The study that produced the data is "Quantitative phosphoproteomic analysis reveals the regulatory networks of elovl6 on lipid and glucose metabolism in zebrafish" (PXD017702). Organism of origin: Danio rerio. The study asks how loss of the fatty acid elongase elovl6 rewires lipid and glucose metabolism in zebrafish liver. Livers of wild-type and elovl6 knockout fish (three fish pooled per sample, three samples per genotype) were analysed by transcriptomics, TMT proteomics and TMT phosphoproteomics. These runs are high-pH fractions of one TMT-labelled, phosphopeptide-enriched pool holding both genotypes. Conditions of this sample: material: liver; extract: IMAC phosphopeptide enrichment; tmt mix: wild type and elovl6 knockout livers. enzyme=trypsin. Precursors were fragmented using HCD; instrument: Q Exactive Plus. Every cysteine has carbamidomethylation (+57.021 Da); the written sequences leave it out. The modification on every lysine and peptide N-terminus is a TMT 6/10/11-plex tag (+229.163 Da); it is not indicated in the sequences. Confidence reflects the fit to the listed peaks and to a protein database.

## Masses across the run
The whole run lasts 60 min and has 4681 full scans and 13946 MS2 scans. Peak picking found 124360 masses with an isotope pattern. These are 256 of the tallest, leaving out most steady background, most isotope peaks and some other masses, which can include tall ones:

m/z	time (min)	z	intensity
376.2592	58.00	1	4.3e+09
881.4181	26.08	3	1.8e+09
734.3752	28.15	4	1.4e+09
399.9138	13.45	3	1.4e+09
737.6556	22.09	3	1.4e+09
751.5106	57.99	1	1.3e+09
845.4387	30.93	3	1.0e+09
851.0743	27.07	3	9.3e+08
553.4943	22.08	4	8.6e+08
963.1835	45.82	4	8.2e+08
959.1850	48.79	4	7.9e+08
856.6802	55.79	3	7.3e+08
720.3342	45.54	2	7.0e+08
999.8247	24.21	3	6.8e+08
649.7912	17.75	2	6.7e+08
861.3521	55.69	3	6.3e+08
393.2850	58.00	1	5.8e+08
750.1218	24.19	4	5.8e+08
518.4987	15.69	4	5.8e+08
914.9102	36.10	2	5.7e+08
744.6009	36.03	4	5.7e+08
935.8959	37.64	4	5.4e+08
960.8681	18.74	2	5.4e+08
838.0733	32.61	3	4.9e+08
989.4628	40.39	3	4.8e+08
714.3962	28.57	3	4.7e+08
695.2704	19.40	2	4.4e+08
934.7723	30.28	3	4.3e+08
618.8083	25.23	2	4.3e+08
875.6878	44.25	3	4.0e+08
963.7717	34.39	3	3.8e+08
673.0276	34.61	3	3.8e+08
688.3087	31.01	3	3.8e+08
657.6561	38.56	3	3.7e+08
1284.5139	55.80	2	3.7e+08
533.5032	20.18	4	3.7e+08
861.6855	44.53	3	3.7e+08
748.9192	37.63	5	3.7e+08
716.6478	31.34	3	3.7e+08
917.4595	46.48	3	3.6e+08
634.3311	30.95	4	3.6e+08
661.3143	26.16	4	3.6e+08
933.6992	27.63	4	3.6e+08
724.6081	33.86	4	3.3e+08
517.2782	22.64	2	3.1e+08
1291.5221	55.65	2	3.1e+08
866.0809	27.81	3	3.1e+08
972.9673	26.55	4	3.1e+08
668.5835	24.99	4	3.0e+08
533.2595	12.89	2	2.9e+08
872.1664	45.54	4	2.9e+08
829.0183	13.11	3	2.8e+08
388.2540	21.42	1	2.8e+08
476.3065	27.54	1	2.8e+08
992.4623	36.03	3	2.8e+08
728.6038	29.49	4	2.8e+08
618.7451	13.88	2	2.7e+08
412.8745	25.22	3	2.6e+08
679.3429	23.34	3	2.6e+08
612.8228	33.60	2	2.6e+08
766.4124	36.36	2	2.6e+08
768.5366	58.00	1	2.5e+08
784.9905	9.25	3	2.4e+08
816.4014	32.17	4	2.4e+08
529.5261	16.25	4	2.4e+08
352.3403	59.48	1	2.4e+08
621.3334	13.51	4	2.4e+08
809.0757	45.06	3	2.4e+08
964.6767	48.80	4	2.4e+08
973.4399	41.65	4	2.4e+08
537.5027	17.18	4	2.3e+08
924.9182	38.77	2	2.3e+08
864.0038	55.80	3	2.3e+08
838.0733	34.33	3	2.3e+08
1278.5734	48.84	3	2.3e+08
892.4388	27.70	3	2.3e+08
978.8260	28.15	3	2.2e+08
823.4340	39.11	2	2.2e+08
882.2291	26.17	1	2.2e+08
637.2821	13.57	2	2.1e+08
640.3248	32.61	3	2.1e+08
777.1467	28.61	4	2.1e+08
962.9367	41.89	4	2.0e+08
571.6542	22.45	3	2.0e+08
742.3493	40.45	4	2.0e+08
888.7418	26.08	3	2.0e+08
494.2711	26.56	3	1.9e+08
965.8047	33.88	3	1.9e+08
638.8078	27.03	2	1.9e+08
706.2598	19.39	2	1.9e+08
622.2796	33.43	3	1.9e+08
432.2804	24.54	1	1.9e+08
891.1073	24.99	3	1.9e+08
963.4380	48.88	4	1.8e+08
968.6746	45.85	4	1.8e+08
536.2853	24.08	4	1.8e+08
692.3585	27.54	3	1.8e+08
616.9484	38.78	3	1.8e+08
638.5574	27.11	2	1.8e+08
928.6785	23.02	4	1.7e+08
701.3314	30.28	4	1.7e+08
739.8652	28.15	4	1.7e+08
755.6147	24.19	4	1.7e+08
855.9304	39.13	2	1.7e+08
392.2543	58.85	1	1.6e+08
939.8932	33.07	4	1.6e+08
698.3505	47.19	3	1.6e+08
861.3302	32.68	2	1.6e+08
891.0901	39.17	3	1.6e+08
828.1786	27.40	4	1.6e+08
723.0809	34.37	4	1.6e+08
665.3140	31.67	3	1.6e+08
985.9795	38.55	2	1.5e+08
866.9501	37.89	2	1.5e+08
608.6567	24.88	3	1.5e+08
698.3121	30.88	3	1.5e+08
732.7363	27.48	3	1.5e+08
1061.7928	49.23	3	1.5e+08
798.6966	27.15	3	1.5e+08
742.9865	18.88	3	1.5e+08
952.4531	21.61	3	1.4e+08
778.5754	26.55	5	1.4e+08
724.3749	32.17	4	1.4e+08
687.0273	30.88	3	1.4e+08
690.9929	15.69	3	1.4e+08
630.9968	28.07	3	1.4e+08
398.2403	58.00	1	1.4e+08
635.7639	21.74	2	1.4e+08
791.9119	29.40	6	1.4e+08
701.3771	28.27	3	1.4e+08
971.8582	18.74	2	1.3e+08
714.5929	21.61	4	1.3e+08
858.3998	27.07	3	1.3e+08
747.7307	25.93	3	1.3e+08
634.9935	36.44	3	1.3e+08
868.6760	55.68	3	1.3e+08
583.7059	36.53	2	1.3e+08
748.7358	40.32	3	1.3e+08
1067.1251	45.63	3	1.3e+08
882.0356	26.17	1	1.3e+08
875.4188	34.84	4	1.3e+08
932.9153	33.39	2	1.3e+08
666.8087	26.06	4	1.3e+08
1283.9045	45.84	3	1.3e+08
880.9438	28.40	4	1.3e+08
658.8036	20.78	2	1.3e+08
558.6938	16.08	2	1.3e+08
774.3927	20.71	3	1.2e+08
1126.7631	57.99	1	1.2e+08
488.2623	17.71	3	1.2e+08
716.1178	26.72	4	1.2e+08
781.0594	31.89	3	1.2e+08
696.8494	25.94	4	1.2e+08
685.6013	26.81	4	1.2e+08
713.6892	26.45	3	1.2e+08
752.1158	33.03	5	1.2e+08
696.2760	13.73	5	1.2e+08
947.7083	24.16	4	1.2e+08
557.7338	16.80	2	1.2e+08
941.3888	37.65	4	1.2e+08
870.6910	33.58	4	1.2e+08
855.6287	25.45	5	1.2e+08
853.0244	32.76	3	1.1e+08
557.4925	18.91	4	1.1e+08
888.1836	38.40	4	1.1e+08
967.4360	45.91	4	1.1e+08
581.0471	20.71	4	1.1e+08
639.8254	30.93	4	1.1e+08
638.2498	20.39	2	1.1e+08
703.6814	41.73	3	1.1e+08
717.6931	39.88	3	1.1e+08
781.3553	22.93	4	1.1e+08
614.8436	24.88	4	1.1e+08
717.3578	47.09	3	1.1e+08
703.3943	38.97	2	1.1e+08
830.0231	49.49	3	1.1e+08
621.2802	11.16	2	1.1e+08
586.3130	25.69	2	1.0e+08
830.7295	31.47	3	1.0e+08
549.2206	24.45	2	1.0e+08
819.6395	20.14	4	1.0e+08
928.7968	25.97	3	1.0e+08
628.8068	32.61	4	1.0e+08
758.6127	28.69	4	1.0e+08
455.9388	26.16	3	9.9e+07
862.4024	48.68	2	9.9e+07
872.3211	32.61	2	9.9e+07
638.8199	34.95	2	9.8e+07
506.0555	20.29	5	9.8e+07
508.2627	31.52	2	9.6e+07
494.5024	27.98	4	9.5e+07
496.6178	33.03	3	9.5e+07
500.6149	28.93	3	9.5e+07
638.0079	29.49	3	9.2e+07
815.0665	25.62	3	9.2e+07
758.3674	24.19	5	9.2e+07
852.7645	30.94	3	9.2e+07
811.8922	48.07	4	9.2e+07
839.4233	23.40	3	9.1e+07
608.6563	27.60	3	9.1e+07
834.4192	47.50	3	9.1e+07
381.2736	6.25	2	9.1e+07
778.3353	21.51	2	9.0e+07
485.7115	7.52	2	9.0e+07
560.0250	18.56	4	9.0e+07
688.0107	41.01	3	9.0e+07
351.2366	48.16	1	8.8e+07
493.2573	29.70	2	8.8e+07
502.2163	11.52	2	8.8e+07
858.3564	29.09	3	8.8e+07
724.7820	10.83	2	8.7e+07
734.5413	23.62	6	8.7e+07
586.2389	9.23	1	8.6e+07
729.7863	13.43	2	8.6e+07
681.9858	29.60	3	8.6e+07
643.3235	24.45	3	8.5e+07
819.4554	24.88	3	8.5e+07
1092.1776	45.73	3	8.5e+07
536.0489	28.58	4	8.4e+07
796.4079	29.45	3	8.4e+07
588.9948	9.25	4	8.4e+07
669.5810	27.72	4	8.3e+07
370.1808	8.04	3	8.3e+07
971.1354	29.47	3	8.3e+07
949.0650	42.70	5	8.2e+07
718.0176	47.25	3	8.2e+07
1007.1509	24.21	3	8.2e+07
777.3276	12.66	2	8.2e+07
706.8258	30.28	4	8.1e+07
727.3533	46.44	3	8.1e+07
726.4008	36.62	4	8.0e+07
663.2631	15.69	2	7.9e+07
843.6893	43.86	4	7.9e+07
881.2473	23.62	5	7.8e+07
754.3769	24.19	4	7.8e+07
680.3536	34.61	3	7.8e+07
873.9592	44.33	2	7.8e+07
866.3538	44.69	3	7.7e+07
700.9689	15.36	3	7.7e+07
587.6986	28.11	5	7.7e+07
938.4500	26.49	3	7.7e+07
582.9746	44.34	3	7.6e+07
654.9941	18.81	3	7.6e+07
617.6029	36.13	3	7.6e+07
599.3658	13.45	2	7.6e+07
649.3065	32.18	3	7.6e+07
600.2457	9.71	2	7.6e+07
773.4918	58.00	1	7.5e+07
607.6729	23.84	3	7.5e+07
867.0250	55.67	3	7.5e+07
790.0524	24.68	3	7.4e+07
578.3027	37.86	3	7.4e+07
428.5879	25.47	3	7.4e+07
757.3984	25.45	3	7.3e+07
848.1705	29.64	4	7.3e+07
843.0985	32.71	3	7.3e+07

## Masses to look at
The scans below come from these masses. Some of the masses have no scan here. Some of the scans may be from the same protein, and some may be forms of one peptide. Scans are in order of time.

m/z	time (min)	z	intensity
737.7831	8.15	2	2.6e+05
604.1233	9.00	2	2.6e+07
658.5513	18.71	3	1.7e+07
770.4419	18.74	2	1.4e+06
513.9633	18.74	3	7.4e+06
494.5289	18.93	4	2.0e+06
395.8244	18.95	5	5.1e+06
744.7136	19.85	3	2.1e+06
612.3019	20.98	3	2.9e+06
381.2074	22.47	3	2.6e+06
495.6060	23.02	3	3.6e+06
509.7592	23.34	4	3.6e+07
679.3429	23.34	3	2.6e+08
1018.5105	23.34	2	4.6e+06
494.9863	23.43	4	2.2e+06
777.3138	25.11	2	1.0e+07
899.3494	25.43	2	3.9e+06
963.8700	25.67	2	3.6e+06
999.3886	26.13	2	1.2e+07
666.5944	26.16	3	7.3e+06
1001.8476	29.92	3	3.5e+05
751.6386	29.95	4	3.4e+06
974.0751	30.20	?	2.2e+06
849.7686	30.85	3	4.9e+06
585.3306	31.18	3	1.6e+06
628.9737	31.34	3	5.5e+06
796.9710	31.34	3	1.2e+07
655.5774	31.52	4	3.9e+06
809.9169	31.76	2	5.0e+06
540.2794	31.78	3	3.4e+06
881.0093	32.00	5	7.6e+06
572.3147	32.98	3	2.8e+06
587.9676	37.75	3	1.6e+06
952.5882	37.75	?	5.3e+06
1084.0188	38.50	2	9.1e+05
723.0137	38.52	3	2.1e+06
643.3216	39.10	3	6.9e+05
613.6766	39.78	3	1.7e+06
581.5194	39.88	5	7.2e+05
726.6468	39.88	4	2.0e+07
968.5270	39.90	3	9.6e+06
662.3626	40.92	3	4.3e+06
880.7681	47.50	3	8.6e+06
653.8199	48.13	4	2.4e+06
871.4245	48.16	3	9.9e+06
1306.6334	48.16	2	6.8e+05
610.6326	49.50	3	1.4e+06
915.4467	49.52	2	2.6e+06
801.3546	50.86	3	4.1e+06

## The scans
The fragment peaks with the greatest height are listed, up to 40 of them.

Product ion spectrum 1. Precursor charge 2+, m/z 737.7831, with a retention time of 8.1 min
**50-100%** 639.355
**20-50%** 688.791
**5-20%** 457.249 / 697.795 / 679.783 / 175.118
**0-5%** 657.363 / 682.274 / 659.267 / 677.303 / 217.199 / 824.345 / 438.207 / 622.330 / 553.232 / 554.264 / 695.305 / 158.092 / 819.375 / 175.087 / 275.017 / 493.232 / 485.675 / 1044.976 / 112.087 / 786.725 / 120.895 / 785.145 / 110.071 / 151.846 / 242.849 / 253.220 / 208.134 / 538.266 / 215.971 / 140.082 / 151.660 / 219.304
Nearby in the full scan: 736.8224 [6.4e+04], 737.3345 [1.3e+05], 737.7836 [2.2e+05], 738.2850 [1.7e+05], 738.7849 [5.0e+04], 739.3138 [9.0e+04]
Candidate: unknown

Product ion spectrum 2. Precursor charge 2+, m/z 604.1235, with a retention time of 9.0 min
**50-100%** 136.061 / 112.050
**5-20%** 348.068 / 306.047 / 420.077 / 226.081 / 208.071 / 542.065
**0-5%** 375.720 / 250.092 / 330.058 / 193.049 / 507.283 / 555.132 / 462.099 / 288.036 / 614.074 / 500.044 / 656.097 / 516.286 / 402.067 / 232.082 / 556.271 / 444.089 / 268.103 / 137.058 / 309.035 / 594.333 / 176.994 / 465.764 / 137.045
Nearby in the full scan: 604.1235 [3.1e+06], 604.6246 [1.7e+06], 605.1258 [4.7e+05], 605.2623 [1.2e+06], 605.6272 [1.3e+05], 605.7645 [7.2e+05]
Candidate: unassigned

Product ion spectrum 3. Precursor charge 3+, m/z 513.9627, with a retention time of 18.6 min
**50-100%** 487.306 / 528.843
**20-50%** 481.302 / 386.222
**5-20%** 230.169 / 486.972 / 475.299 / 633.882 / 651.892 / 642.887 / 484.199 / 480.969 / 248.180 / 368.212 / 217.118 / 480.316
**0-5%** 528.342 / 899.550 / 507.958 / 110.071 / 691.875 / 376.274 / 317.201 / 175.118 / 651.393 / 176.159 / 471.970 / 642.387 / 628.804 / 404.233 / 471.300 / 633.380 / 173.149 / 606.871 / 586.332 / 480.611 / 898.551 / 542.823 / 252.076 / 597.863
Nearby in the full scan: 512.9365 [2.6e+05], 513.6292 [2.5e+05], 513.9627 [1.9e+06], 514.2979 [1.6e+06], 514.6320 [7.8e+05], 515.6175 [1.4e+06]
Candidate: SS[Phospho]PPKEK - high
Interpreted peaks: 376.274 is y1+, 480.316 is y4++, 528.843 is y5++, 317.201 is b1+, 484.199 is b2+, 487.306 is y2-H2O+, 386.222 is b2-H3PO4+, 481.302 is parent-H3PO4+++, 507.958 is parent-H2O+++, 230.169 is whole tag

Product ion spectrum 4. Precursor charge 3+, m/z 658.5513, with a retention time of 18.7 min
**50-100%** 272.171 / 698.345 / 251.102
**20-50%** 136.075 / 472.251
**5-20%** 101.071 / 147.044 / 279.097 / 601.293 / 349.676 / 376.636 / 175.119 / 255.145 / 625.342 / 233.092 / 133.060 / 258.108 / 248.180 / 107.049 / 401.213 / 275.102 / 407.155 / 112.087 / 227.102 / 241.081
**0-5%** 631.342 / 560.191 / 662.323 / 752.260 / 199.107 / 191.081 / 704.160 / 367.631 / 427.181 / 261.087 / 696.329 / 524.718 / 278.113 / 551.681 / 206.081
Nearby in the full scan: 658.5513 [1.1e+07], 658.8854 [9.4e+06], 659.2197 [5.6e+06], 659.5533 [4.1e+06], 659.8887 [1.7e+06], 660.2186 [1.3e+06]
Candidate: none found

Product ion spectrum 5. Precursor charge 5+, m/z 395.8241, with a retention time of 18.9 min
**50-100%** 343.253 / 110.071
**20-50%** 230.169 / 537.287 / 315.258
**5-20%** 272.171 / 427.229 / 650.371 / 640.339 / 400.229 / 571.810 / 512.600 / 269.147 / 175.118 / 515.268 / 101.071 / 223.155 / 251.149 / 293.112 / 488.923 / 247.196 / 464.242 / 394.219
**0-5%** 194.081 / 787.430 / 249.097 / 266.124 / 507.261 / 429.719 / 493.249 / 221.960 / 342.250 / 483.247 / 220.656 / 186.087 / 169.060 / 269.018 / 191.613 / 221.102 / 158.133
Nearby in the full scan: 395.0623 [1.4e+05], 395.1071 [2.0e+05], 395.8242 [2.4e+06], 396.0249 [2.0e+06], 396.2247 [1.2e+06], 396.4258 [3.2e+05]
Candidate: LPAGQHLNQHIHQPR - very high
Interpreted peaks: 175.118 is y1+, 272.171 is y2+, 400.229 is y3+, 537.287 is y4+, 269.147 is y4++, 650.371 is y5+, 787.430 is y6+, 394.219 is y6++, 515.268 is y8++, 571.810 is y9++, 640.339 is y10++, 427.229 is y10+++, 488.923 is y12+++, 512.600 is y13+++, 343.253 is b1+, 315.258 is a1+, 186.087 is internal GQ, 223.155 is internal HL-CO, 251.149 is internal HL, 266.124 is internal QH, 493.249 is internal QHLN, 101.071 is imm. Q, 110.071 is imm. H, 230.169 is whole tag

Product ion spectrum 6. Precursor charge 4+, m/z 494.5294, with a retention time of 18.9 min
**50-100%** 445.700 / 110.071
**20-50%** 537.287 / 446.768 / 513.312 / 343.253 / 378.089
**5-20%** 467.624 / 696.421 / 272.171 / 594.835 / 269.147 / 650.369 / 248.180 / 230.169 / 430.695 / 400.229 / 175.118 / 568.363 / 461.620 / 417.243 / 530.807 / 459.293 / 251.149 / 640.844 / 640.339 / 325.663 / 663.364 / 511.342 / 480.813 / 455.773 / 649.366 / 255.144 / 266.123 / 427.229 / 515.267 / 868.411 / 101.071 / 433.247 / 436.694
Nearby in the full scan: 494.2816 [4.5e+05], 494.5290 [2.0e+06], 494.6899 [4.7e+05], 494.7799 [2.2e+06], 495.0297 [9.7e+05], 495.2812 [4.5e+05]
The same neutral mass as scan 5, at another charge and at about the same time. Recurring here: that scan's y2+, y3+, y4+, y4++, y5+, y8++, y10++ and y10+++.
Candidate: LPAGQHLNQHIHQPR - very high
Interpreted peaks: 175.118 is y1+, 272.171 is y2+, 400.229 is y3+, 537.287 is y4+, 269.147 is y4++, 650.369 is y5+, 515.267 is y8++, 640.339 is y10++, 427.229 is y10+++, 343.253 is b1+, 511.342 is b3+, 568.363 is b4+, 696.421 is b5+, 417.243 is b6++, 530.807 is b8++, 594.835 is b9++, 663.364 is b10++, 255.144 is y2-NH3+, 251.149 is internal HL, 266.123 is internal QH, 101.071 is imm. Q, 110.071 is imm. H, 230.169 is whole tag, 640.844 is y10++ isotope

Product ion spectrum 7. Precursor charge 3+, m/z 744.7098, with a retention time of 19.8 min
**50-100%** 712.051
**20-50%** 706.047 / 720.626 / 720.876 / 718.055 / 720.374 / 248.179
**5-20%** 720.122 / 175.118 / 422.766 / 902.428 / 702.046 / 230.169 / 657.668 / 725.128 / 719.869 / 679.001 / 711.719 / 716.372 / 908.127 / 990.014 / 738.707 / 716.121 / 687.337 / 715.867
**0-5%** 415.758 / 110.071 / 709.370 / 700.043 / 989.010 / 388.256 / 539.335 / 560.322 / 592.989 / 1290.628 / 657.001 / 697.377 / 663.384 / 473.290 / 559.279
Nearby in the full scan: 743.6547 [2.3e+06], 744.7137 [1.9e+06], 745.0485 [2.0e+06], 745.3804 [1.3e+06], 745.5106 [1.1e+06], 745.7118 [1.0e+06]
Candidate: KTSS[Phospho]TSSISQQASPER - moderate
Interpreted peaks: 175.118 is y1+, 559.279 is y5+, 687.337 is y6+, 902.428 is y8+, 1290.628 is y12+, 388.256 is b3++, 709.370 is b9++, 422.766 is b4-H3PO4++, 473.290 is b5-H3PO4++, 560.322 is b7-H3PO4++, 712.051 is parent-H3PO4+++, 738.707 is parent-H2O+++, 230.169 is whole tag

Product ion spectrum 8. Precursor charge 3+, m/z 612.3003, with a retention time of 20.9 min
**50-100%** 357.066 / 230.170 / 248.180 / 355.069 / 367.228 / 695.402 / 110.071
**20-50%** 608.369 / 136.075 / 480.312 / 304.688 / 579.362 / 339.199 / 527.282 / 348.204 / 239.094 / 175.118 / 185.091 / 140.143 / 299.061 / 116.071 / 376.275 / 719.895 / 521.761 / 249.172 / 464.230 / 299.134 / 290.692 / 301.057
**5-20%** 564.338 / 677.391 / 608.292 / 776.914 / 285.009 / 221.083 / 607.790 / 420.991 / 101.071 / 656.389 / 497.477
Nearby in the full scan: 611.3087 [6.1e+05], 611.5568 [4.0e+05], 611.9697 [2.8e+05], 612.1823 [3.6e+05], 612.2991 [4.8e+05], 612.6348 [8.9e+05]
Candidate: HLQSPCEKNS[Phospho]P - very high
Interpreted peaks: 116.071 is y1+, 367.228 is b1+, 480.312 is b2+, 608.369 is b3+, 304.688 is b3++, 695.402 is b4+, 348.204 is b4++, 719.895 is b8++, 776.914 is b9++, 185.091 is y2-H3PO4+, 299.134 is y3-H3PO4+, 656.389 is y4-H3PO4+, 521.761 is y7-H3PO4++, 677.391 is b4-H2O+, 339.199 is b4-H2O++, 101.071 is imm. Q, 110.071 is imm. H, 230.170 is whole tag

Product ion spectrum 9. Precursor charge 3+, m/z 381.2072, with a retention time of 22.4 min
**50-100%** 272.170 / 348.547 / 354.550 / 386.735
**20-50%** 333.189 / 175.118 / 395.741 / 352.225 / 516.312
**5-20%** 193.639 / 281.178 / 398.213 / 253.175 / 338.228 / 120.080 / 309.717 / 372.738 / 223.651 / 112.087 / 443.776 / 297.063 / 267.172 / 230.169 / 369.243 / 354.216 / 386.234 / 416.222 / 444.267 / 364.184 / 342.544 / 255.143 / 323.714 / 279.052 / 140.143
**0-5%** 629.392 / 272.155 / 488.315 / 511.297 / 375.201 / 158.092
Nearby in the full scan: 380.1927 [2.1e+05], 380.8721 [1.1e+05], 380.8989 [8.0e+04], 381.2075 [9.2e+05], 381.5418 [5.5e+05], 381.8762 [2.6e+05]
Candidate: RFLGS[Phospho]PR - very high
Interpreted peaks: 175.118 is y1+, 272.170 is y2+, 193.639 is b1++, 267.172 is b2++, 323.714 is b3++, 352.225 is b4++, 158.092 is y1-NH3+, 255.143 is y2-NH3+, 398.213 is y4-H3PO4+, 511.297 is y5-H3PO4+, 516.312 is b2-NH3+, 629.392 is b3-NH3+, 386.735 is b5-H3PO4++, 348.547 is parent-H3PO4+++, 375.201 is parent-H2O+++, 112.087 is imm. R-NH3, 120.080 is imm. F, 230.169 is whole tag

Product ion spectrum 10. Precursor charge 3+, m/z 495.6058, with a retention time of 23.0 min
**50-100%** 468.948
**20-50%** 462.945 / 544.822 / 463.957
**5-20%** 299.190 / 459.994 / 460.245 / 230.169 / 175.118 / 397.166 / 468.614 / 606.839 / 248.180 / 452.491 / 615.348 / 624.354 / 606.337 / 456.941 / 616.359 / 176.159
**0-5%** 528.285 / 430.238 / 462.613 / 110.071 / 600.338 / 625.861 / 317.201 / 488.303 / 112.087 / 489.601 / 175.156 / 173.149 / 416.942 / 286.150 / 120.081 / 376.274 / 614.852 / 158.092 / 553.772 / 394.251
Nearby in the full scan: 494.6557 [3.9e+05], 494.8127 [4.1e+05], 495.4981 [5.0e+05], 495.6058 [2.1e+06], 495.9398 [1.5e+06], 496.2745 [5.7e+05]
Candidate: S[Phospho]PGFKPTGR - very high
Interpreted peaks: 175.118 is y1+, 430.238 is y4+, 394.251 is y5++, 544.822 is y8++, 397.166 is b1+, 528.285 is b5++, 158.092 is y1-NH3+, 462.945 is parent-H3PO4+++, 489.601 is parent-H2O+++, 112.087 is imm. R-NH3, 120.081 is imm. F, 230.169 is whole tag

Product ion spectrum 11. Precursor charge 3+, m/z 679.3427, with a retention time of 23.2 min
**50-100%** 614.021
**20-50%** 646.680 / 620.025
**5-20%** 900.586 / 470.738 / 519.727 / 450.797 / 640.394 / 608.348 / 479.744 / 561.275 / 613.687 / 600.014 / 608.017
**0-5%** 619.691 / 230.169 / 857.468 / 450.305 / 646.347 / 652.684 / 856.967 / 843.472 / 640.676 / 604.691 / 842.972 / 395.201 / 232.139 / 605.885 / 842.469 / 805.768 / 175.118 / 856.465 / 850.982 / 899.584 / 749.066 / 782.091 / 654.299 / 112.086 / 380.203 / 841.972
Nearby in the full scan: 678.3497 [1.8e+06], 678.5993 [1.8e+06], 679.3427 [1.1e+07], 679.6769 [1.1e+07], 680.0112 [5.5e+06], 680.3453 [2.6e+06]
Candidate: VKVDGPRS[Phospho]PS[Phospho]YGR - very high
Interpreted peaks: 175.118 is y1+, 232.139 is y2+, 395.201 is y3+, 900.586 is b4+, 450.797 is b4++, 605.885 is b7++, 561.275 is y5-H3PO4+, 519.727 is y9-H3PO4++, 640.394 is b8-H3PO4++, 646.680 is parent-H3PO4+++, 112.086 is imm. R-NH3, 230.169 is whole tag

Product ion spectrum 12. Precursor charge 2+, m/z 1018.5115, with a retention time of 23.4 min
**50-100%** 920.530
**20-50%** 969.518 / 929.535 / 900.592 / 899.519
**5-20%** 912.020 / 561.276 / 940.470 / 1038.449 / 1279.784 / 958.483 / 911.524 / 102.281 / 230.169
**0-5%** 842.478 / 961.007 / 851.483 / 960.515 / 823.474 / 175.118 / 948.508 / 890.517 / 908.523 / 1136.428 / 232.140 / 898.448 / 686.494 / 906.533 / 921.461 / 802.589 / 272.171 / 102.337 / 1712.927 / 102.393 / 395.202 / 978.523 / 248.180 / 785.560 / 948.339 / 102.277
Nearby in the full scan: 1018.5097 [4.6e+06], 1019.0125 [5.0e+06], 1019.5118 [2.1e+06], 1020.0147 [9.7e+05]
The same neutral mass as scan 11, in a different charge state and at about the same time. Shared peaks include that scan's b4+, y1+, y2+ and y3+.
Candidate: VKVDGPRS[Phospho]PS[Phospho]YGR - very high
Interpreted peaks: 175.118 is y1+, 232.140 is y2+, 395.202 is y3+, 1136.428 is y9+, 686.494 is b2+, 785.560 is b3+, 900.592 is b4+, 561.276 is y5-H3PO4+, 1038.449 is y9-H3PO4+, 1279.784 is b8-H3PO4+, 969.518 is parent-H3PO4++, 230.169 is whole tag

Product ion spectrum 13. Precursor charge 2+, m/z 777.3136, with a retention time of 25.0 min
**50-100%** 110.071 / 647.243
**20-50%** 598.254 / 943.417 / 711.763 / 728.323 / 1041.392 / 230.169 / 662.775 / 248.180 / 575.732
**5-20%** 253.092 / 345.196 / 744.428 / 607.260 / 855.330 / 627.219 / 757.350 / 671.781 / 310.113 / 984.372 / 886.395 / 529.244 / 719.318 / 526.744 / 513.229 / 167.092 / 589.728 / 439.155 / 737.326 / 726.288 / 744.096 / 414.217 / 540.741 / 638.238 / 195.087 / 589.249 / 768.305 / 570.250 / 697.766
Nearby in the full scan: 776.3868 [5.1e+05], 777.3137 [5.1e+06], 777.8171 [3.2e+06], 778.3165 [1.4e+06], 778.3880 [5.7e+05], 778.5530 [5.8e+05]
Candidate: DS[Phospho]DVEEGHDEL - very high
Interpreted peaks: 513.229 is y4+, 570.250 is y5+, 345.196 is b1+, 627.219 is b3+, 726.288 is b4+, 855.330 is b5+, 984.372 is b6+, 1041.392 is b7+, 589.728 is b8++, 647.243 is b9++, 711.763 is b10++, 414.217 is b2-H3PO4+, 529.244 is b3-H3PO4+, 757.350 is b5-H3PO4+, 886.395 is b6-H3PO4+, 943.417 is b7-H3PO4+, 540.741 is b8-H3PO4++, 598.254 is b9-H3PO4++, 638.238 is b9-H2O++, 662.775 is b10-H3PO4++, 728.323 is parent-H3PO4++, 768.305 is parent-H2O++, 167.092 is internal GH-CO, 195.087 is internal GH, 253.092 is internal HD, 310.113 is internal GHD, 439.155 is internal EGHD, 110.071 is imm. H, 230.169 is whole tag

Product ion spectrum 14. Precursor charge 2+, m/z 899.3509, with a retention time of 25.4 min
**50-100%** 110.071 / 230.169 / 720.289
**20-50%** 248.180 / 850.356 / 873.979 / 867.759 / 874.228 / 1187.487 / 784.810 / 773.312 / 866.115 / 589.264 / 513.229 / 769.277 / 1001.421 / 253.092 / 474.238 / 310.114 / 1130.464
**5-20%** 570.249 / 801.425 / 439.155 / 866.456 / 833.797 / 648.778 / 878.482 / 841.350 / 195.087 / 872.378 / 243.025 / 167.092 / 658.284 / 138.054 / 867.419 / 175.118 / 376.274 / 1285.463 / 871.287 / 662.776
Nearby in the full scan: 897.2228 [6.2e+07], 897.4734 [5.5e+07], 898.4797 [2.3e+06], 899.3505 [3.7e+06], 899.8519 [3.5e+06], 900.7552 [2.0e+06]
Relative to scan 13, this peptide measures about 244.07 Da heavier. The peaks in common include scan 13's y4+ and y5+. Moved by the same mass, divided by the ion's charge: that scan's b1+ to 589.264 (b3+ here), b3+ to 871.287 (b5+ here), b7+ to 1285.463 (b9+ here), b9++ to 769.277 (b11++ here), b10++ to 833.797 (b12++ here).
Candidate: EDDS[Phospho]DVEEGHDEL - very high
Interpreted peaks: 513.229 is y4+, 570.249 is y5+, 474.238 is b2+, 589.264 is b3+, 871.287 is b5+, 1285.463 is b9+, 769.277 is b11++, 833.797 is b12++, 658.284 is b4-H3PO4+, 773.312 is b5-H3PO4+, 872.378 is b6-H3PO4+, 1001.421 is b7-H3PO4+, 1130.464 is b8-H3PO4+, 1187.487 is b9-H3PO4+, 662.776 is b10-H3PO4++, 720.289 is b11-H3PO4++, 784.810 is b12-H3PO4++, 850.356 is parent-H3PO4++, 167.092 is internal GH-CO, 195.087 is internal GH, 253.092 is internal HD, 310.114 is internal GHD, 439.155 is internal EGHD, 110.071 is imm. H, 230.169 is whole tag

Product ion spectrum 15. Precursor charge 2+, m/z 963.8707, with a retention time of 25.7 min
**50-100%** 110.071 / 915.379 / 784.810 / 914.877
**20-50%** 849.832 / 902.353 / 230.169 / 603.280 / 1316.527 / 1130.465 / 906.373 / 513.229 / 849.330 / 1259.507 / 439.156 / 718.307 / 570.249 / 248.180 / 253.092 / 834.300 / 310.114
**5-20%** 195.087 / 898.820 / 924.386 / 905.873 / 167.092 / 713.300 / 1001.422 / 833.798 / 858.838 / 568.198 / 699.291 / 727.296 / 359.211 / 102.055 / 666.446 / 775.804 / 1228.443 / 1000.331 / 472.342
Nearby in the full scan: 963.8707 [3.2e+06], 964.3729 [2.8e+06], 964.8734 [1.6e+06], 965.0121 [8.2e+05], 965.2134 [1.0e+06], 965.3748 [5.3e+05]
Against scan 14, this peptide measures about 129.04 Da heavier. Recurring here: that scan's y4+ and y5+. Moved by the same mass, divided by the ion's charge: scan 14's b2+ to 603.280 (b3+ here), b3+ to 718.307 (b4+ here), b5+ to 1000.331 (b6+ here), b11++ to 833.798 (b12++ here).
Candidate: EEDDS[Phospho]DVEEGHDEL - very high
Interpreted peaks: 513.229 is y4+, 570.249 is y5+, 699.291 is y6+, 359.211 is b1+, 603.280 is b3+, 718.307 is b4+, 1000.331 is b6+, 1228.443 is b8+, 833.798 is b12++, 902.353 is b6-H3PO4+, 1001.422 is b7-H3PO4+, 1130.465 is b8-H3PO4+, 1259.507 is b9-H3PO4+, 1316.527 is b10-H3PO4+, 727.296 is b11-H3PO4++, 784.810 is b12-H3PO4++, 849.330 is b13-H3PO4++, 914.877 is parent-H3PO4++, 167.092 is internal GH-CO, 195.087 is internal GH, 253.092 is internal HD, 310.114 is internal GHD, 439.156 is internal EGHD, 102.055 is imm. E, 110.071 is imm. H, 230.169 is whole tag, 834.300 is b12++ isotope, 849.832 is b13-H3PO4++ isotope, 915.379 is parent-H3PO4++ isotope

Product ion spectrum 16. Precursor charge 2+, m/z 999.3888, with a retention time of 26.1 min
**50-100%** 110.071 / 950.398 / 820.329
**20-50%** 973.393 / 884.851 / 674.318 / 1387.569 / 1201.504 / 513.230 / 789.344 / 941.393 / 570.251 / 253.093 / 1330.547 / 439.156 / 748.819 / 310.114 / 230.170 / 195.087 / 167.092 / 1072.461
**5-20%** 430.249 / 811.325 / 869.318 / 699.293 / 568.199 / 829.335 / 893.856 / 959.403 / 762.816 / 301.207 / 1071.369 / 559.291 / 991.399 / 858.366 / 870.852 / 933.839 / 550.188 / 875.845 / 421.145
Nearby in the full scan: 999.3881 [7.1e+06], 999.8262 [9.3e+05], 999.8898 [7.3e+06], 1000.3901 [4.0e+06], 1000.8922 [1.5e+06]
Relative to scan 15, the neutral mass is about 71.04 Da heavier. Shared peaks include that scan's y4+, y5+ and y6+. Moved by the same mass, divided by the ion's charge: scan 15's b1+ to 430.249 (b2+ here), b3+ to 674.318 (b4+ here), b4+ to 789.344 (b5+ here), b6+ to 1071.369 (b7+ here), b12++ to 869.318 (b13++ here).
Candidate: AEEDDS[Phospho]DVEEGHDEL - very high
Interpreted peaks: 513.230 is y4+, 570.251 is y5+, 699.293 is y6+, 301.207 is b1+, 430.249 is b2+, 559.291 is b3+, 674.318 is b4+, 789.344 is b5+, 1071.369 is b7+, 869.318 is b13++, 933.839 is b14++, 858.366 is b6-H3PO4+, 973.393 is b7-H3PO4+, 1072.461 is b8-H3PO4+, 1201.504 is b9-H3PO4+, 1330.547 is b10-H3PO4+, 1387.569 is b11-H3PO4+, 762.816 is b12-H3PO4++, 820.329 is b13-H3PO4++, 884.851 is b14-H3PO4++, 950.398 is parent-H3PO4++, 167.092 is internal GH-CO, 195.087 is internal GH, 253.093 is internal HD, 310.114 is internal GHD, 439.156 is internal EGHD, 110.071 is imm. H, 230.170 is whole tag

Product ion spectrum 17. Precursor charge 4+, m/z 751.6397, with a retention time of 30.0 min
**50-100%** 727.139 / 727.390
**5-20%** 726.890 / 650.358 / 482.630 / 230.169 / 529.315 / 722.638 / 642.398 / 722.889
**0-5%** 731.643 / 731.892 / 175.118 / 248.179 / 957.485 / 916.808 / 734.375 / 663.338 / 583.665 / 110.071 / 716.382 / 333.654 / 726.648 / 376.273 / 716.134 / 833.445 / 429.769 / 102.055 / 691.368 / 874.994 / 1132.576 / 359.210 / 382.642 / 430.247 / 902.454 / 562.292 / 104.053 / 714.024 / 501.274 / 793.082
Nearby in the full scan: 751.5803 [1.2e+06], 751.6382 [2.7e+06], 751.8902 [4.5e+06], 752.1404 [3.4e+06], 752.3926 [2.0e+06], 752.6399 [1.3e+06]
Candidate: EAVIMS[Phospho]DAESTDKTEKPQTR - high
Interpreted peaks: 175.118 is y1+, 501.274 is y4+, 429.769 is y5++, 482.630 is y8+++, 874.994 is y11++, 583.665 is y11+++, 650.358 is y13+++, 359.210 is b1+, 430.247 is b2+, 529.315 is b3+, 642.398 is b4+, 1132.576 is y16-H3PO4++, 957.485 is b7-H3PO4+, 727.139 is parent-H3PO4++++, 102.055 is imm. E, 104.053 is imm. M, 230.169 is whole tag, 727.390 is parent-H3PO4++++ isotope

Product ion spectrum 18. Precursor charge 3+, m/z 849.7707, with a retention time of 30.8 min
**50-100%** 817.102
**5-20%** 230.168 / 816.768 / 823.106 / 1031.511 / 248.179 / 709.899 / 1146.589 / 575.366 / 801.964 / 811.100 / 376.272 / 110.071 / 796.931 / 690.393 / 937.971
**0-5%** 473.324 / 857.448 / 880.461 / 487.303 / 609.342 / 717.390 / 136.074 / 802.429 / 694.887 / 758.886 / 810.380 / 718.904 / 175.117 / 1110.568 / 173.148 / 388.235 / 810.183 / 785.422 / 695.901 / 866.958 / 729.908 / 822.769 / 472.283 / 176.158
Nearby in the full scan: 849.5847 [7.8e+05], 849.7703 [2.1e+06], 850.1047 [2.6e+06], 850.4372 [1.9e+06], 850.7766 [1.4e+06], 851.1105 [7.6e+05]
Candidate: GTVTEAS[Phospho]GFKPEDDAQK - very high
Interpreted peaks: 376.272 is y1+, 575.366 is y3+, 690.393 is y4+, 1031.511 is y7+, 694.887 is y8++, 796.931 is y10++, 388.235 is b2+, 487.303 is b3+, 717.390 is b5+, 758.886 is b10++, 866.958 is y12-H3PO4++, 857.448 is b7-H3PO4+, 709.899 is b10-H3PO4++, 880.461 is b13-H3PO4++, 937.971 is b14-H3PO4++, 817.102 is parent-H3PO4+++, 230.168 is whole tag

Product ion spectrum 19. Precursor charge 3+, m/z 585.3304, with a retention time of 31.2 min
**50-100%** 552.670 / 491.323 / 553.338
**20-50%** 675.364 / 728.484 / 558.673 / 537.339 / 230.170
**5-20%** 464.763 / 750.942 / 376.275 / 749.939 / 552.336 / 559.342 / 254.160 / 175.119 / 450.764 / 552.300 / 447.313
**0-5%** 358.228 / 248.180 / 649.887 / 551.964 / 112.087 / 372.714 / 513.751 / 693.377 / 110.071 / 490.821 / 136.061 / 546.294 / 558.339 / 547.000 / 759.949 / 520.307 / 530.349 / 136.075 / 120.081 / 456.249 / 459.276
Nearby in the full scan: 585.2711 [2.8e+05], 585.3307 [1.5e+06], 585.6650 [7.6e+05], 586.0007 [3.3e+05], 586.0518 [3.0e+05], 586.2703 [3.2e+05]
Candidate: QTFS[Phospho]PRPALAK - high
Interpreted peaks: 376.275 is y1+, 447.313 is y2+, 728.484 is y5+, 491.323 is y7++, 358.228 is b1+, 459.276 is b2+, 513.751 is b6++, 649.887 is y10-H3PO4++, 675.364 is b4-H3PO4+, 464.763 is b6-H3PO4++, 552.670 is parent-H3PO4+++, 254.160 is internal PR, 112.087 is imm. R-NH3, 120.081 is imm. F, 230.170 is whole tag

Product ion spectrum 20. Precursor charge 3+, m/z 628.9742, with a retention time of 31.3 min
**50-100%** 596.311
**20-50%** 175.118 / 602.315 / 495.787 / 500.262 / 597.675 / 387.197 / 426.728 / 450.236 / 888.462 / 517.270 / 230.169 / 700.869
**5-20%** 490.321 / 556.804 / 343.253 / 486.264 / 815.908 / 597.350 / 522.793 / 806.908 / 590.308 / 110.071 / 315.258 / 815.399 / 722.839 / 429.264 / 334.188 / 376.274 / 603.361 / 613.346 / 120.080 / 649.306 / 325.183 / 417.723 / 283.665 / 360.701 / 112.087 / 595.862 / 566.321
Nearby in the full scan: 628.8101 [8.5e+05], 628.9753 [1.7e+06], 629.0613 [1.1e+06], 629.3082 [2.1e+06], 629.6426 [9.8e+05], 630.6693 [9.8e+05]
Candidate: IFPGEDVSSRT[Phospho]PDR - low; or IFPGEDVS[Phospho]SRTPDR - very low; or IFPGEDVSS[Phospho]RTPDR - very low
Interpreted peaks (top candidate): 175.118 is y1+, 387.197 is y3+, 343.253 is b1+, 490.321 is b2+, 888.462 is b6+, 450.236 is y8-H3PO4++, 649.306 is y12-H3PO4++, 722.839 is y13-H3PO4++, 700.869 is b11-H3PO4++, 806.908 is b13-H3PO4++, 315.258 is a1+, 596.311 is parent-H3PO4+++, 112.087 is imm. R-NH3, 120.080 is imm. F, 230.169 is whole tag

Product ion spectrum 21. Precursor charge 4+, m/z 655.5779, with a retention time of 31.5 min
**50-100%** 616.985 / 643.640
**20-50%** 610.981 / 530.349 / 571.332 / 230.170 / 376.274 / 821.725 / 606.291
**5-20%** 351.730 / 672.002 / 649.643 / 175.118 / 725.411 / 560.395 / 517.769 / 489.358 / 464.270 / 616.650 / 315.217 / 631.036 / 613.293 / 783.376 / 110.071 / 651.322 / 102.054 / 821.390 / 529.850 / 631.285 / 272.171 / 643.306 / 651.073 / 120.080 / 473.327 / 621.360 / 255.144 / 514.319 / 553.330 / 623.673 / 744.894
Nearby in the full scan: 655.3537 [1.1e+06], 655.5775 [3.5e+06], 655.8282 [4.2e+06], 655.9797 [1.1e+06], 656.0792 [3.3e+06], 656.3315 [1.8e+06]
Candidate: SSSDCSNFDREFLSEKPR - high
Interpreted peaks: 175.118 is y1+, 272.171 is y2+, 315.217 is y3++, 553.330 is y7++, 464.270 is y9+++, 672.002 is y14+++, 606.291 is b4+, 783.376 is b16+++, 255.144 is y2-NH3+, 651.073 is parent-H2O++++, 651.322 is parent-NH3++++, 102.054 is imm. E, 120.080 is imm. F, 230.170 is whole tag

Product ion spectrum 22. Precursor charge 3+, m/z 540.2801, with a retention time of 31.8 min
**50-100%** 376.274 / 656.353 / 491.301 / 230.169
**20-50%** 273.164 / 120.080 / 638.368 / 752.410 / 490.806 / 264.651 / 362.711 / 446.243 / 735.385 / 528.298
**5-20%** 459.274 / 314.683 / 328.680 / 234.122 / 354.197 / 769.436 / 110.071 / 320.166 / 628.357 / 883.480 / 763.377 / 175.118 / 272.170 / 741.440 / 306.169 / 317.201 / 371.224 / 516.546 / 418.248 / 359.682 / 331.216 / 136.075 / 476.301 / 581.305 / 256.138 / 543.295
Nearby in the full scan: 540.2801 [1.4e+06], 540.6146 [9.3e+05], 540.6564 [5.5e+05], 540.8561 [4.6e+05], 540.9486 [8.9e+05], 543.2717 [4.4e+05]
Candidate: TQS[Phospho]QINFDK - very high
Interpreted peaks: 376.274 is y1+, 491.301 is y2+, 638.368 is y3+, 752.410 is y4+, 331.216 is b1+, 459.274 is b2+, 735.385 is y4-NH3+, 528.298 is b3-H3PO4+, 656.353 is b4-H3PO4+, 769.436 is b5-H3PO4+, 883.480 is b6-H3PO4+, 120.080 is imm. F, 230.169 is whole tag

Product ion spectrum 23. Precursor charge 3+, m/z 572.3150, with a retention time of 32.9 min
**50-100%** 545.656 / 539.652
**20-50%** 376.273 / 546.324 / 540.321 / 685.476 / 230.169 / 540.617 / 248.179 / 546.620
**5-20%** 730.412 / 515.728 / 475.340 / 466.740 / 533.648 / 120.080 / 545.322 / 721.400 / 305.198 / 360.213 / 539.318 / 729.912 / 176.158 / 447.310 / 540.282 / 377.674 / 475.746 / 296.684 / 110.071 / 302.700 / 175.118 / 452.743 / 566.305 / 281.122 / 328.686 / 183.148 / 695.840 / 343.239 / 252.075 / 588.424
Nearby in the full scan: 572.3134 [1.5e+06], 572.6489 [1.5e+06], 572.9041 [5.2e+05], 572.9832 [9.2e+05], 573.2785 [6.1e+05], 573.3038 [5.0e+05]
Candidate: S[Phospho]SNRFEPLVK - low; or SS[Phospho]NRFEPLVK - low
Interpreted peaks (top candidate): 376.273 is y1+, 475.340 is y2+, 588.424 is y3+, 685.476 is y4+, 343.239 is y4++, 377.674 is b4++, 515.728 is b6++, 328.686 is b4-H3PO4++, 466.740 is b6-H3PO4++, 539.652 is parent-H3PO4+++, 566.305 is parent-H2O+++, 120.080 is imm. F, 230.169 is whole tag

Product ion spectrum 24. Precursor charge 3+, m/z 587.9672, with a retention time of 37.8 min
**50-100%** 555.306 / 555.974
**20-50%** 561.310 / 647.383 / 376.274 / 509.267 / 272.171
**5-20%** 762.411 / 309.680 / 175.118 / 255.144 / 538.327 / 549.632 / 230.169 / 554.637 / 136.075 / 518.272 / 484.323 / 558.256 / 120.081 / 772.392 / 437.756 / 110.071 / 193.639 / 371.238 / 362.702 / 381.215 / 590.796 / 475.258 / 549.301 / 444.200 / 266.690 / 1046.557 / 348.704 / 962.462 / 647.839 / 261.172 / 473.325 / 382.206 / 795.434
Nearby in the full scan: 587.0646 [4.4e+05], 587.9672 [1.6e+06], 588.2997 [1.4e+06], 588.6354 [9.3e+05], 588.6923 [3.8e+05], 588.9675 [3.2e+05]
Candidate: RYS[Phospho]GNLDYLVPR - very high
Interpreted peaks: 175.118 is y1+, 272.171 is y2+, 371.238 is y3+, 484.323 is y4+, 647.383 is y5+, 762.411 is y6+, 1046.557 is y9+, 193.639 is b1++, 444.200 is b5++, 558.256 is b7++, 255.144 is y2-NH3+, 309.680 is b3-H3PO4++, 509.267 is b7-H3PO4++, 590.796 is b8-H3PO4++, 555.306 is parent-H3PO4+++, 136.075 is imm. Y, 230.169 is whole tag

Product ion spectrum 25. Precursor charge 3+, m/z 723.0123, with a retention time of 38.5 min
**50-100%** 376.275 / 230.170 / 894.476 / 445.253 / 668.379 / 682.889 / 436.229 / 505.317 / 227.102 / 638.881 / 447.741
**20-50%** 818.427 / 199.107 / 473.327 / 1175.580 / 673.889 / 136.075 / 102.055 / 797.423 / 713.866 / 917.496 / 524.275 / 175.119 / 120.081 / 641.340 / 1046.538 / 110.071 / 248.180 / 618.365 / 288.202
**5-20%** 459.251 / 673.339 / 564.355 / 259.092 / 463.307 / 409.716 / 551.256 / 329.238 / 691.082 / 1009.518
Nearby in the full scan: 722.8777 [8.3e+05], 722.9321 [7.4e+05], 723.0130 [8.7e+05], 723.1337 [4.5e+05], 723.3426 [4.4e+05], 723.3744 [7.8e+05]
Candidate: LTSSMS[Phospho]VEEPEYEK - high
Interpreted peaks: 376.275 is y1+, 505.317 is y2+, 668.379 is y3+, 797.423 is y4+, 894.476 is y5+, 447.741 is y5++, 618.365 is b4+, 818.427 is b6-H3PO4+, 917.496 is b7-H3PO4+, 1046.538 is b8-H3PO4+, 1175.580 is b9-H3PO4+, 102.055 is imm. E, 136.075 is imm. Y, 230.170 is whole tag

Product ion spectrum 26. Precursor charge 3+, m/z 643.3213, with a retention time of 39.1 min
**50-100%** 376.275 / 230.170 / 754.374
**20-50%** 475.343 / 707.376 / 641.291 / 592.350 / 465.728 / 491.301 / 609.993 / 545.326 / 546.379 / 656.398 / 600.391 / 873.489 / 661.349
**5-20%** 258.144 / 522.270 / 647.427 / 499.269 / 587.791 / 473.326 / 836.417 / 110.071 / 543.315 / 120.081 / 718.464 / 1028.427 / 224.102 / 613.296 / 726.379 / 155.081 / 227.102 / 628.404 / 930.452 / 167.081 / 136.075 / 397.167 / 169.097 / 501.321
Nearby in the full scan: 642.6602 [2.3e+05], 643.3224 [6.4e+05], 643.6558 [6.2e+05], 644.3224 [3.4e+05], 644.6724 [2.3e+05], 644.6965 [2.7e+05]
Candidate: S[Phospho]MIIPSGPEDTDK - very high
Interpreted peaks: 376.275 is y1+, 491.301 is y2+, 592.350 is y3+, 707.376 is y4+, 836.417 is y5+, 587.791 is y9++, 397.167 is b1+, 641.291 is b3+, 754.374 is b4+, 543.315 is b3-H3PO4+, 656.398 is b4-H3PO4+, 613.296 is a3+, 726.379 is a4+, 155.081 is internal GP, 227.102 is internal PE, 230.170 is whole tag

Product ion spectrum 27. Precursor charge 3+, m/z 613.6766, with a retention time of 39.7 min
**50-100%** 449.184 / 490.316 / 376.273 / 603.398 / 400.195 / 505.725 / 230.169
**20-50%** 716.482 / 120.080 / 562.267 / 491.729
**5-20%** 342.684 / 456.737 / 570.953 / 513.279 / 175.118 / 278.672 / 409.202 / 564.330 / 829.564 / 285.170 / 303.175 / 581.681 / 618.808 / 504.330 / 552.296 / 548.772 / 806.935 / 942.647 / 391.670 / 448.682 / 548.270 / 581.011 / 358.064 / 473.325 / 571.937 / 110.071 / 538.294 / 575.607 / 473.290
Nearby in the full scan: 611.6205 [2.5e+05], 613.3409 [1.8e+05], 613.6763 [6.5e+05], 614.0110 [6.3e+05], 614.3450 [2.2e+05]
Candidate: RNS[Phospho]DDLLLLNK - very high
Interpreted peaks: 376.273 is y1+, 490.316 is y2+, 603.398 is y3+, 716.482 is y4+, 829.564 is y5+, 942.647 is y6+, 391.670 is b4++, 449.184 is b5++, 505.725 is b6++, 562.267 is b7++, 618.808 is b8++, 473.290 is y2-NH3+, 285.170 is b3-H3PO4++, 342.684 is b4-H3PO4++, 400.195 is b5-H3PO4++, 456.737 is b6-H3PO4++, 513.279 is b7-H3PO4++, 581.011 is parent-H3PO4+++, 230.169 is whole tag

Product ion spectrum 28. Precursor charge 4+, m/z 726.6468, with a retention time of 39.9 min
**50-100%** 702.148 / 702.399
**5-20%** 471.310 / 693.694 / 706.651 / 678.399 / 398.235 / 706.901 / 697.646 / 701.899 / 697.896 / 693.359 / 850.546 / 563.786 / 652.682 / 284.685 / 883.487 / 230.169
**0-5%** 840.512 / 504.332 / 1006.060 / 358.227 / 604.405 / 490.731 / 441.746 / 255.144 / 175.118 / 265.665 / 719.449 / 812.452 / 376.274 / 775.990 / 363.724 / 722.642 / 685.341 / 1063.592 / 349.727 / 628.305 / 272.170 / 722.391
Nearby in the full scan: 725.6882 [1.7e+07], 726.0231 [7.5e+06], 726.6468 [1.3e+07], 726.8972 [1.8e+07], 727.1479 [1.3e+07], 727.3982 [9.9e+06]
Candidate: GSRPVS[Phospho]SEDELTEKPIVIGVPR - high
Interpreted peaks: 175.118 is y1+, 272.170 is y2+, 850.546 is y8+, 604.405 is y9++, 719.449 is y11++, 775.990 is y12++, 840.512 is y13++, 1006.060 is y16++, 265.665 is b3++, 363.724 is b5++, 685.341 is b14+++, 255.144 is y2-NH3+, 398.235 is b6-H3PO4++, 563.786 is b9-H3PO4++, 628.305 is b10-H3PO4++, 702.148 is parent-H3PO4++++, 722.391 is parent-NH3++++, 230.169 is whole tag, 702.399 is parent-H3PO4++++ isotope, 722.642 is parent-NH3++++ isotope

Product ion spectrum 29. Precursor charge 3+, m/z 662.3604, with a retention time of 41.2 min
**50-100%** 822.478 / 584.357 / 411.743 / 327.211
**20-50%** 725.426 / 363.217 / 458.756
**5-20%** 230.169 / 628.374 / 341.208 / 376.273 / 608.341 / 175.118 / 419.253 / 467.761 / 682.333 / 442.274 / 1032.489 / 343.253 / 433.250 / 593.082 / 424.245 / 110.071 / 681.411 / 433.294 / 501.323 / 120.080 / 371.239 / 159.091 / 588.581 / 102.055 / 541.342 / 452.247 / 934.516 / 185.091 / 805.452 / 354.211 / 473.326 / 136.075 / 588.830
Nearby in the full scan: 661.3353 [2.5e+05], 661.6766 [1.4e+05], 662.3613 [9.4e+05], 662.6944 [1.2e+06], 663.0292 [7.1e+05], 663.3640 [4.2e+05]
Candidate: ISAT[Phospho]PPSSLPPSVAPVR - high
Interpreted peaks: 175.118 is y1+, 371.239 is y3+, 442.274 is y4+, 541.342 is y5+, 628.374 is y6+, 725.426 is y7+, 363.217 is y7++, 822.478 is y8+, 411.743 is y8++, 343.253 is b1+, 501.323 is b3+, 682.333 is b4+, 354.211 is y3-NH3+, 805.452 is y8-NH3+, 584.357 is b4-H3PO4+, 681.411 is b5-H3PO4+, 1032.489 is b8-H2O+, 473.326 is a3+, 185.091 is internal PS, 452.247 is internal PPSVA, 230.169 is whole tag

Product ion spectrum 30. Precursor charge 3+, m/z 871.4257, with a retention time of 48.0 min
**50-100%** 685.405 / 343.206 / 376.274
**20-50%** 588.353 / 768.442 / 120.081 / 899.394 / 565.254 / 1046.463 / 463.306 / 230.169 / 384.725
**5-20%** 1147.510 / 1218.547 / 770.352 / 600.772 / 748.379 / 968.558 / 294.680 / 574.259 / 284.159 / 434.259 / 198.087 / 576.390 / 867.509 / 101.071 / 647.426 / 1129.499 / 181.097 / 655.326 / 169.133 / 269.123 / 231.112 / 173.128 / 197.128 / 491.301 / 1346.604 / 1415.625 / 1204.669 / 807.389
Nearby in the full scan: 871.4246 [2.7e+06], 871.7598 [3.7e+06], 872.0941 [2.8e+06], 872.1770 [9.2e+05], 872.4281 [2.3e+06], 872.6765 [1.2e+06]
Candidate: YFDDEFTAQSITVT[Phospho]PPDK - very high
Interpreted peaks: 376.274 is y1+, 491.301 is y2+, 588.353 is y3+, 294.680 is y3++, 685.405 is y4+, 343.206 is y4++, 655.326 is b3+, 770.352 is b4+, 899.394 is b5+, 1046.463 is b6+, 1147.510 is b7+, 1218.547 is b8+, 1346.604 is b9+, 768.442 is y5-H3PO4+, 384.725 is y5-H3PO4++, 867.509 is y6-H3PO4+, 434.259 is y6-H3PO4++, 968.558 is y7-H3PO4+, 1129.499 is b7-H2O+, 1415.625 is b10-H2O+, 101.071 is imm. Q, 120.081 is imm. F, 230.169 is whole tag

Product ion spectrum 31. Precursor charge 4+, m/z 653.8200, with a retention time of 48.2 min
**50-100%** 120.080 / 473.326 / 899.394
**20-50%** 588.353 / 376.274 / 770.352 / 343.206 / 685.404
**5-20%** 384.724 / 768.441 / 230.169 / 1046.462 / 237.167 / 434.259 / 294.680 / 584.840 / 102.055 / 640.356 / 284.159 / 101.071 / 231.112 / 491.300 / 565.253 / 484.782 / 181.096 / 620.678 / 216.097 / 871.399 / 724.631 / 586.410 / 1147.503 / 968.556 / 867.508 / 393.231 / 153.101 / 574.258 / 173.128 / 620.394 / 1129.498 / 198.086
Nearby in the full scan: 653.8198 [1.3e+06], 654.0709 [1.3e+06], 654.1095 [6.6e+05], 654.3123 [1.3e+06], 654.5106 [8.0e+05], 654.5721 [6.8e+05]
The same neutral mass as scan 30, at another charge and at about the same time. Shared peaks include scan 30's b6+, b7+, y1+, y2+, y3+, y3++, y4+ and y4++.
Candidate: YFDDEFTAQSITVT[Phospho]PPDK - very high
Interpreted peaks: 376.274 is y1+, 491.300 is y2+, 588.353 is y3+, 294.680 is y3++, 685.404 is y4+, 343.206 is y4++, 393.231 is b1+, 770.352 is b4+, 899.394 is b5+, 1046.462 is b6+, 1147.503 is b7+, 768.441 is y5-H3PO4+, 384.724 is y5-H3PO4++, 867.508 is y6-H3PO4+, 434.259 is y6-H3PO4++, 968.556 is y7-H3PO4+, 484.782 is y7-H3PO4++, 584.840 is y9-H3PO4++, 1129.498 is b7-H2O+, 871.399 is a5+, 198.086 is internal QS-H2O, 216.097 is internal QS, 101.071 is imm. Q, 102.055 is imm. E, 120.080 is imm. F, 230.169 is whole tag

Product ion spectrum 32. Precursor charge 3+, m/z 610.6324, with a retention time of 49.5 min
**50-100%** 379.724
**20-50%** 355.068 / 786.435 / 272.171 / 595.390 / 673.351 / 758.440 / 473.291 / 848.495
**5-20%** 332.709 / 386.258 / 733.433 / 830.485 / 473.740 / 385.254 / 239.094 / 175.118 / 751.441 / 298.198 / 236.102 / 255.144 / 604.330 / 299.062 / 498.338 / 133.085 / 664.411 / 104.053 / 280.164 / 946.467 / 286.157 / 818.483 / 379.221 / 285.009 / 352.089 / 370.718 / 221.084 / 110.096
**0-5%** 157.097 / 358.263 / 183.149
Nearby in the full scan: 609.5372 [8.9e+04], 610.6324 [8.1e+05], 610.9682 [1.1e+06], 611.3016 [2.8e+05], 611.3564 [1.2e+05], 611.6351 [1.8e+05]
Candidate: GVSMS[Phospho]LPSS[Phospho]PLLPR - very high
Interpreted peaks: 175.118 is y1+, 272.171 is y2+, 385.254 is y3+, 498.338 is y4+, 595.390 is y5+, 298.198 is y5++, 946.467 is y8+, 473.740 is y8++, 386.258 is b2+, 473.291 is b3+, 604.330 is b4+, 255.144 is y2-NH3+, 664.411 is y6-H3PO4+, 332.709 is y6-H3PO4++, 751.441 is y7-H3PO4+, 848.495 is y8-H3PO4+, 673.351 is b5-H3PO4+, 786.435 is b6-H3PO4+, 358.263 is a2+, 352.089 is internal PSS[Phospho], 104.053 is imm. M

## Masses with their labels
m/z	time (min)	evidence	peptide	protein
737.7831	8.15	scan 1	unassigned	-
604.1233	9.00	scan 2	unassigned	-
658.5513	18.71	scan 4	unassigned	-
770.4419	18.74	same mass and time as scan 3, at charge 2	SS[Phospho]PPKEK	dap
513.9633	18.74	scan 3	SS[Phospho]PPKEK	dap
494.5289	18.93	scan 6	LPAGQHLNQHIHQPR	dap
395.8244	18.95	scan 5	LPAGQHLNQHIHQPR	dap
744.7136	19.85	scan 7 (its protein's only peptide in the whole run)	KTSS[Phospho]TSSISQQASPER (uncertain)	pi4kaa, if the peptide is right (rests on one peptide)
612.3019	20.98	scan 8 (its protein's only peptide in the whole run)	HLQSPCEKNS[Phospho]P	Uncharacterized protein isoform X1 (A0AC58J8K2) (rests on one peptide)
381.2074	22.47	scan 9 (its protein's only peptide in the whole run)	RFLGS[Phospho]PR	rps6kb1b (rests on one peptide)
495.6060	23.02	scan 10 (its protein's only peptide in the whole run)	S[Phospho]PGFKPTGR	atp8b5a (rests on one peptide)
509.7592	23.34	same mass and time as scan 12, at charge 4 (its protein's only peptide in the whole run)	VKVDGPRS[Phospho]PS[Phospho]YGR	srsf1a (or a close relative) (rests on one peptide)
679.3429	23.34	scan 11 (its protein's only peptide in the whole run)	VKVDGPRS[Phospho]PS[Phospho]YGR	srsf1a (or a close relative) (rests on one peptide)
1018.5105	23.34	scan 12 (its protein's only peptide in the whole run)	VKVDGPRS[Phospho]PS[Phospho]YGR	srsf1a (or a close relative) (rests on one peptide)
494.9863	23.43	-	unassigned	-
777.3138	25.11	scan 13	DS[Phospho]DVEEGHDEL	p4hb
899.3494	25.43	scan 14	EDDS[Phospho]DVEEGHDEL	p4hb
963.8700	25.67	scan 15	EEDDS[Phospho]DVEEGHDEL	p4hb
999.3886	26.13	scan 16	AEEDDS[Phospho]DVEEGHDEL	p4hb
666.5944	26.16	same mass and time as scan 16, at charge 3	AEEDDS[Phospho]DVEEGHDEL	p4hb
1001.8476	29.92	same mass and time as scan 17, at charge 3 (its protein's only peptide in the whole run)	EAVIMS[Phospho]DAESTDKTEKPQTR	setdb1a (rests on one peptide)
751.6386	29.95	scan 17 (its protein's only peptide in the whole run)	EAVIMS[Phospho]DAESTDKTEKPQTR	setdb1a (rests on one peptide)
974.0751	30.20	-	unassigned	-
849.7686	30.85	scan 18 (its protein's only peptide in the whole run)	GTVTEAS[Phospho]GFKPEDDAQK	anxa4 (rests on one peptide)
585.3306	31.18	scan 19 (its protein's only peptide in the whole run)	QTFS[Phospho]PRPALAK	ftr30 (rests on one peptide)
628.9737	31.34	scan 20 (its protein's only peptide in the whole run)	IFPGEDVSSRT[Phospho]PDR (site uncertain)	smarcc1a (rests on one peptide)
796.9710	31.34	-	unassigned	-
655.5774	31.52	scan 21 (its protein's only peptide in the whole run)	SSSDCSNFDREFLSEKPR	prkcdb (rests on one peptide)
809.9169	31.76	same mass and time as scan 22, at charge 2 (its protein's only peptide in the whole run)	TQS[Phospho]QINFDK	map4k5 (rests on one peptide)
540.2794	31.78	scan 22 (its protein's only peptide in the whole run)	TQS[Phospho]QINFDK	map4k5 (rests on one peptide)
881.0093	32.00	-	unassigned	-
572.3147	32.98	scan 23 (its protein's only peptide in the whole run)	S[Phospho]SNRFEPLVK (site uncertain)	gpd1c (rests on one peptide)
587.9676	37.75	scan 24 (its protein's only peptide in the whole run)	RYS[Phospho]GNLDYLVPR	lats1 (rests on one peptide)
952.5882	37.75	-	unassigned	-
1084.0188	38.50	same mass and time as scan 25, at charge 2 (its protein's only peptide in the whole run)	LTSSMS[Phospho]VEEPEYEK	tmem63a (rests on one peptide)
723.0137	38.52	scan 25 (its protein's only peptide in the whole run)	LTSSMS[Phospho]VEEPEYEK	tmem63a (rests on one peptide)
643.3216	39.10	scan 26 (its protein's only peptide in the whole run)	S[Phospho]MIIPSGPEDTDK	eps8l1b (rests on one peptide)
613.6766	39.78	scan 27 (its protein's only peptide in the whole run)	RNS[Phospho]DDLLLLNK	wu:fy63c09 (rests on one peptide)
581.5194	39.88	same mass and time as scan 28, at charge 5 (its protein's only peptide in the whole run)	GSRPVS[Phospho]SEDELTEKPIVIGVPR	ferroxidase (B7ZVT7) (rests on one peptide)
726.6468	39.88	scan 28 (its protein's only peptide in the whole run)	GSRPVS[Phospho]SEDELTEKPIVIGVPR	ferroxidase (B7ZVT7) (rests on one peptide)
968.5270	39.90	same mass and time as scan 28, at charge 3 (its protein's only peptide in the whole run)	GSRPVS[Phospho]SEDELTEKPIVIGVPR	ferroxidase (B7ZVT7) (rests on one peptide)
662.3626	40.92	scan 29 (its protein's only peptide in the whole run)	ISAT[Phospho]PPSSLPPSVAPVR	tom1l2b (rests on one peptide)
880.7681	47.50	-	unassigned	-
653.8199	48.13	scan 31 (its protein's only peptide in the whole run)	YFDDEFTAQSITVT[Phospho]PPDK	akt2l (rests on one peptide)
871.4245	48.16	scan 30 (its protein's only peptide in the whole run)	YFDDEFTAQSITVT[Phospho]PPDK	akt2l (rests on one peptide)
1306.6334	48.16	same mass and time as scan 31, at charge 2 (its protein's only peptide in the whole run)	YFDDEFTAQSITVT[Phospho]PPDK	akt2l (rests on one peptide)
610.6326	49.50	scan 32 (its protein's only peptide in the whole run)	GVSMS[Phospho]LPSS[Phospho]PLLPR	tanc1b (rests on one peptide)
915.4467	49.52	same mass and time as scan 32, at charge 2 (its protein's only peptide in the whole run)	GVSMS[Phospho]LPSS[Phospho]PLLPR	tanc1b (rests on one peptide)
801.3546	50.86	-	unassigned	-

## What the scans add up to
- Scans 3, 5 and 6: 2 peptides of Death-associated protein 1 homolog (dap, Q9I9N1). These scans cover residues 2-8 and 90-104 of its 105 residues.
- Scans 13, 14, 15 and 16: 4 peptides of Protein disulfide-isomerase (p4hb, A0A0R4IPV5). These scans cover residues 495-509 of its 509 residues.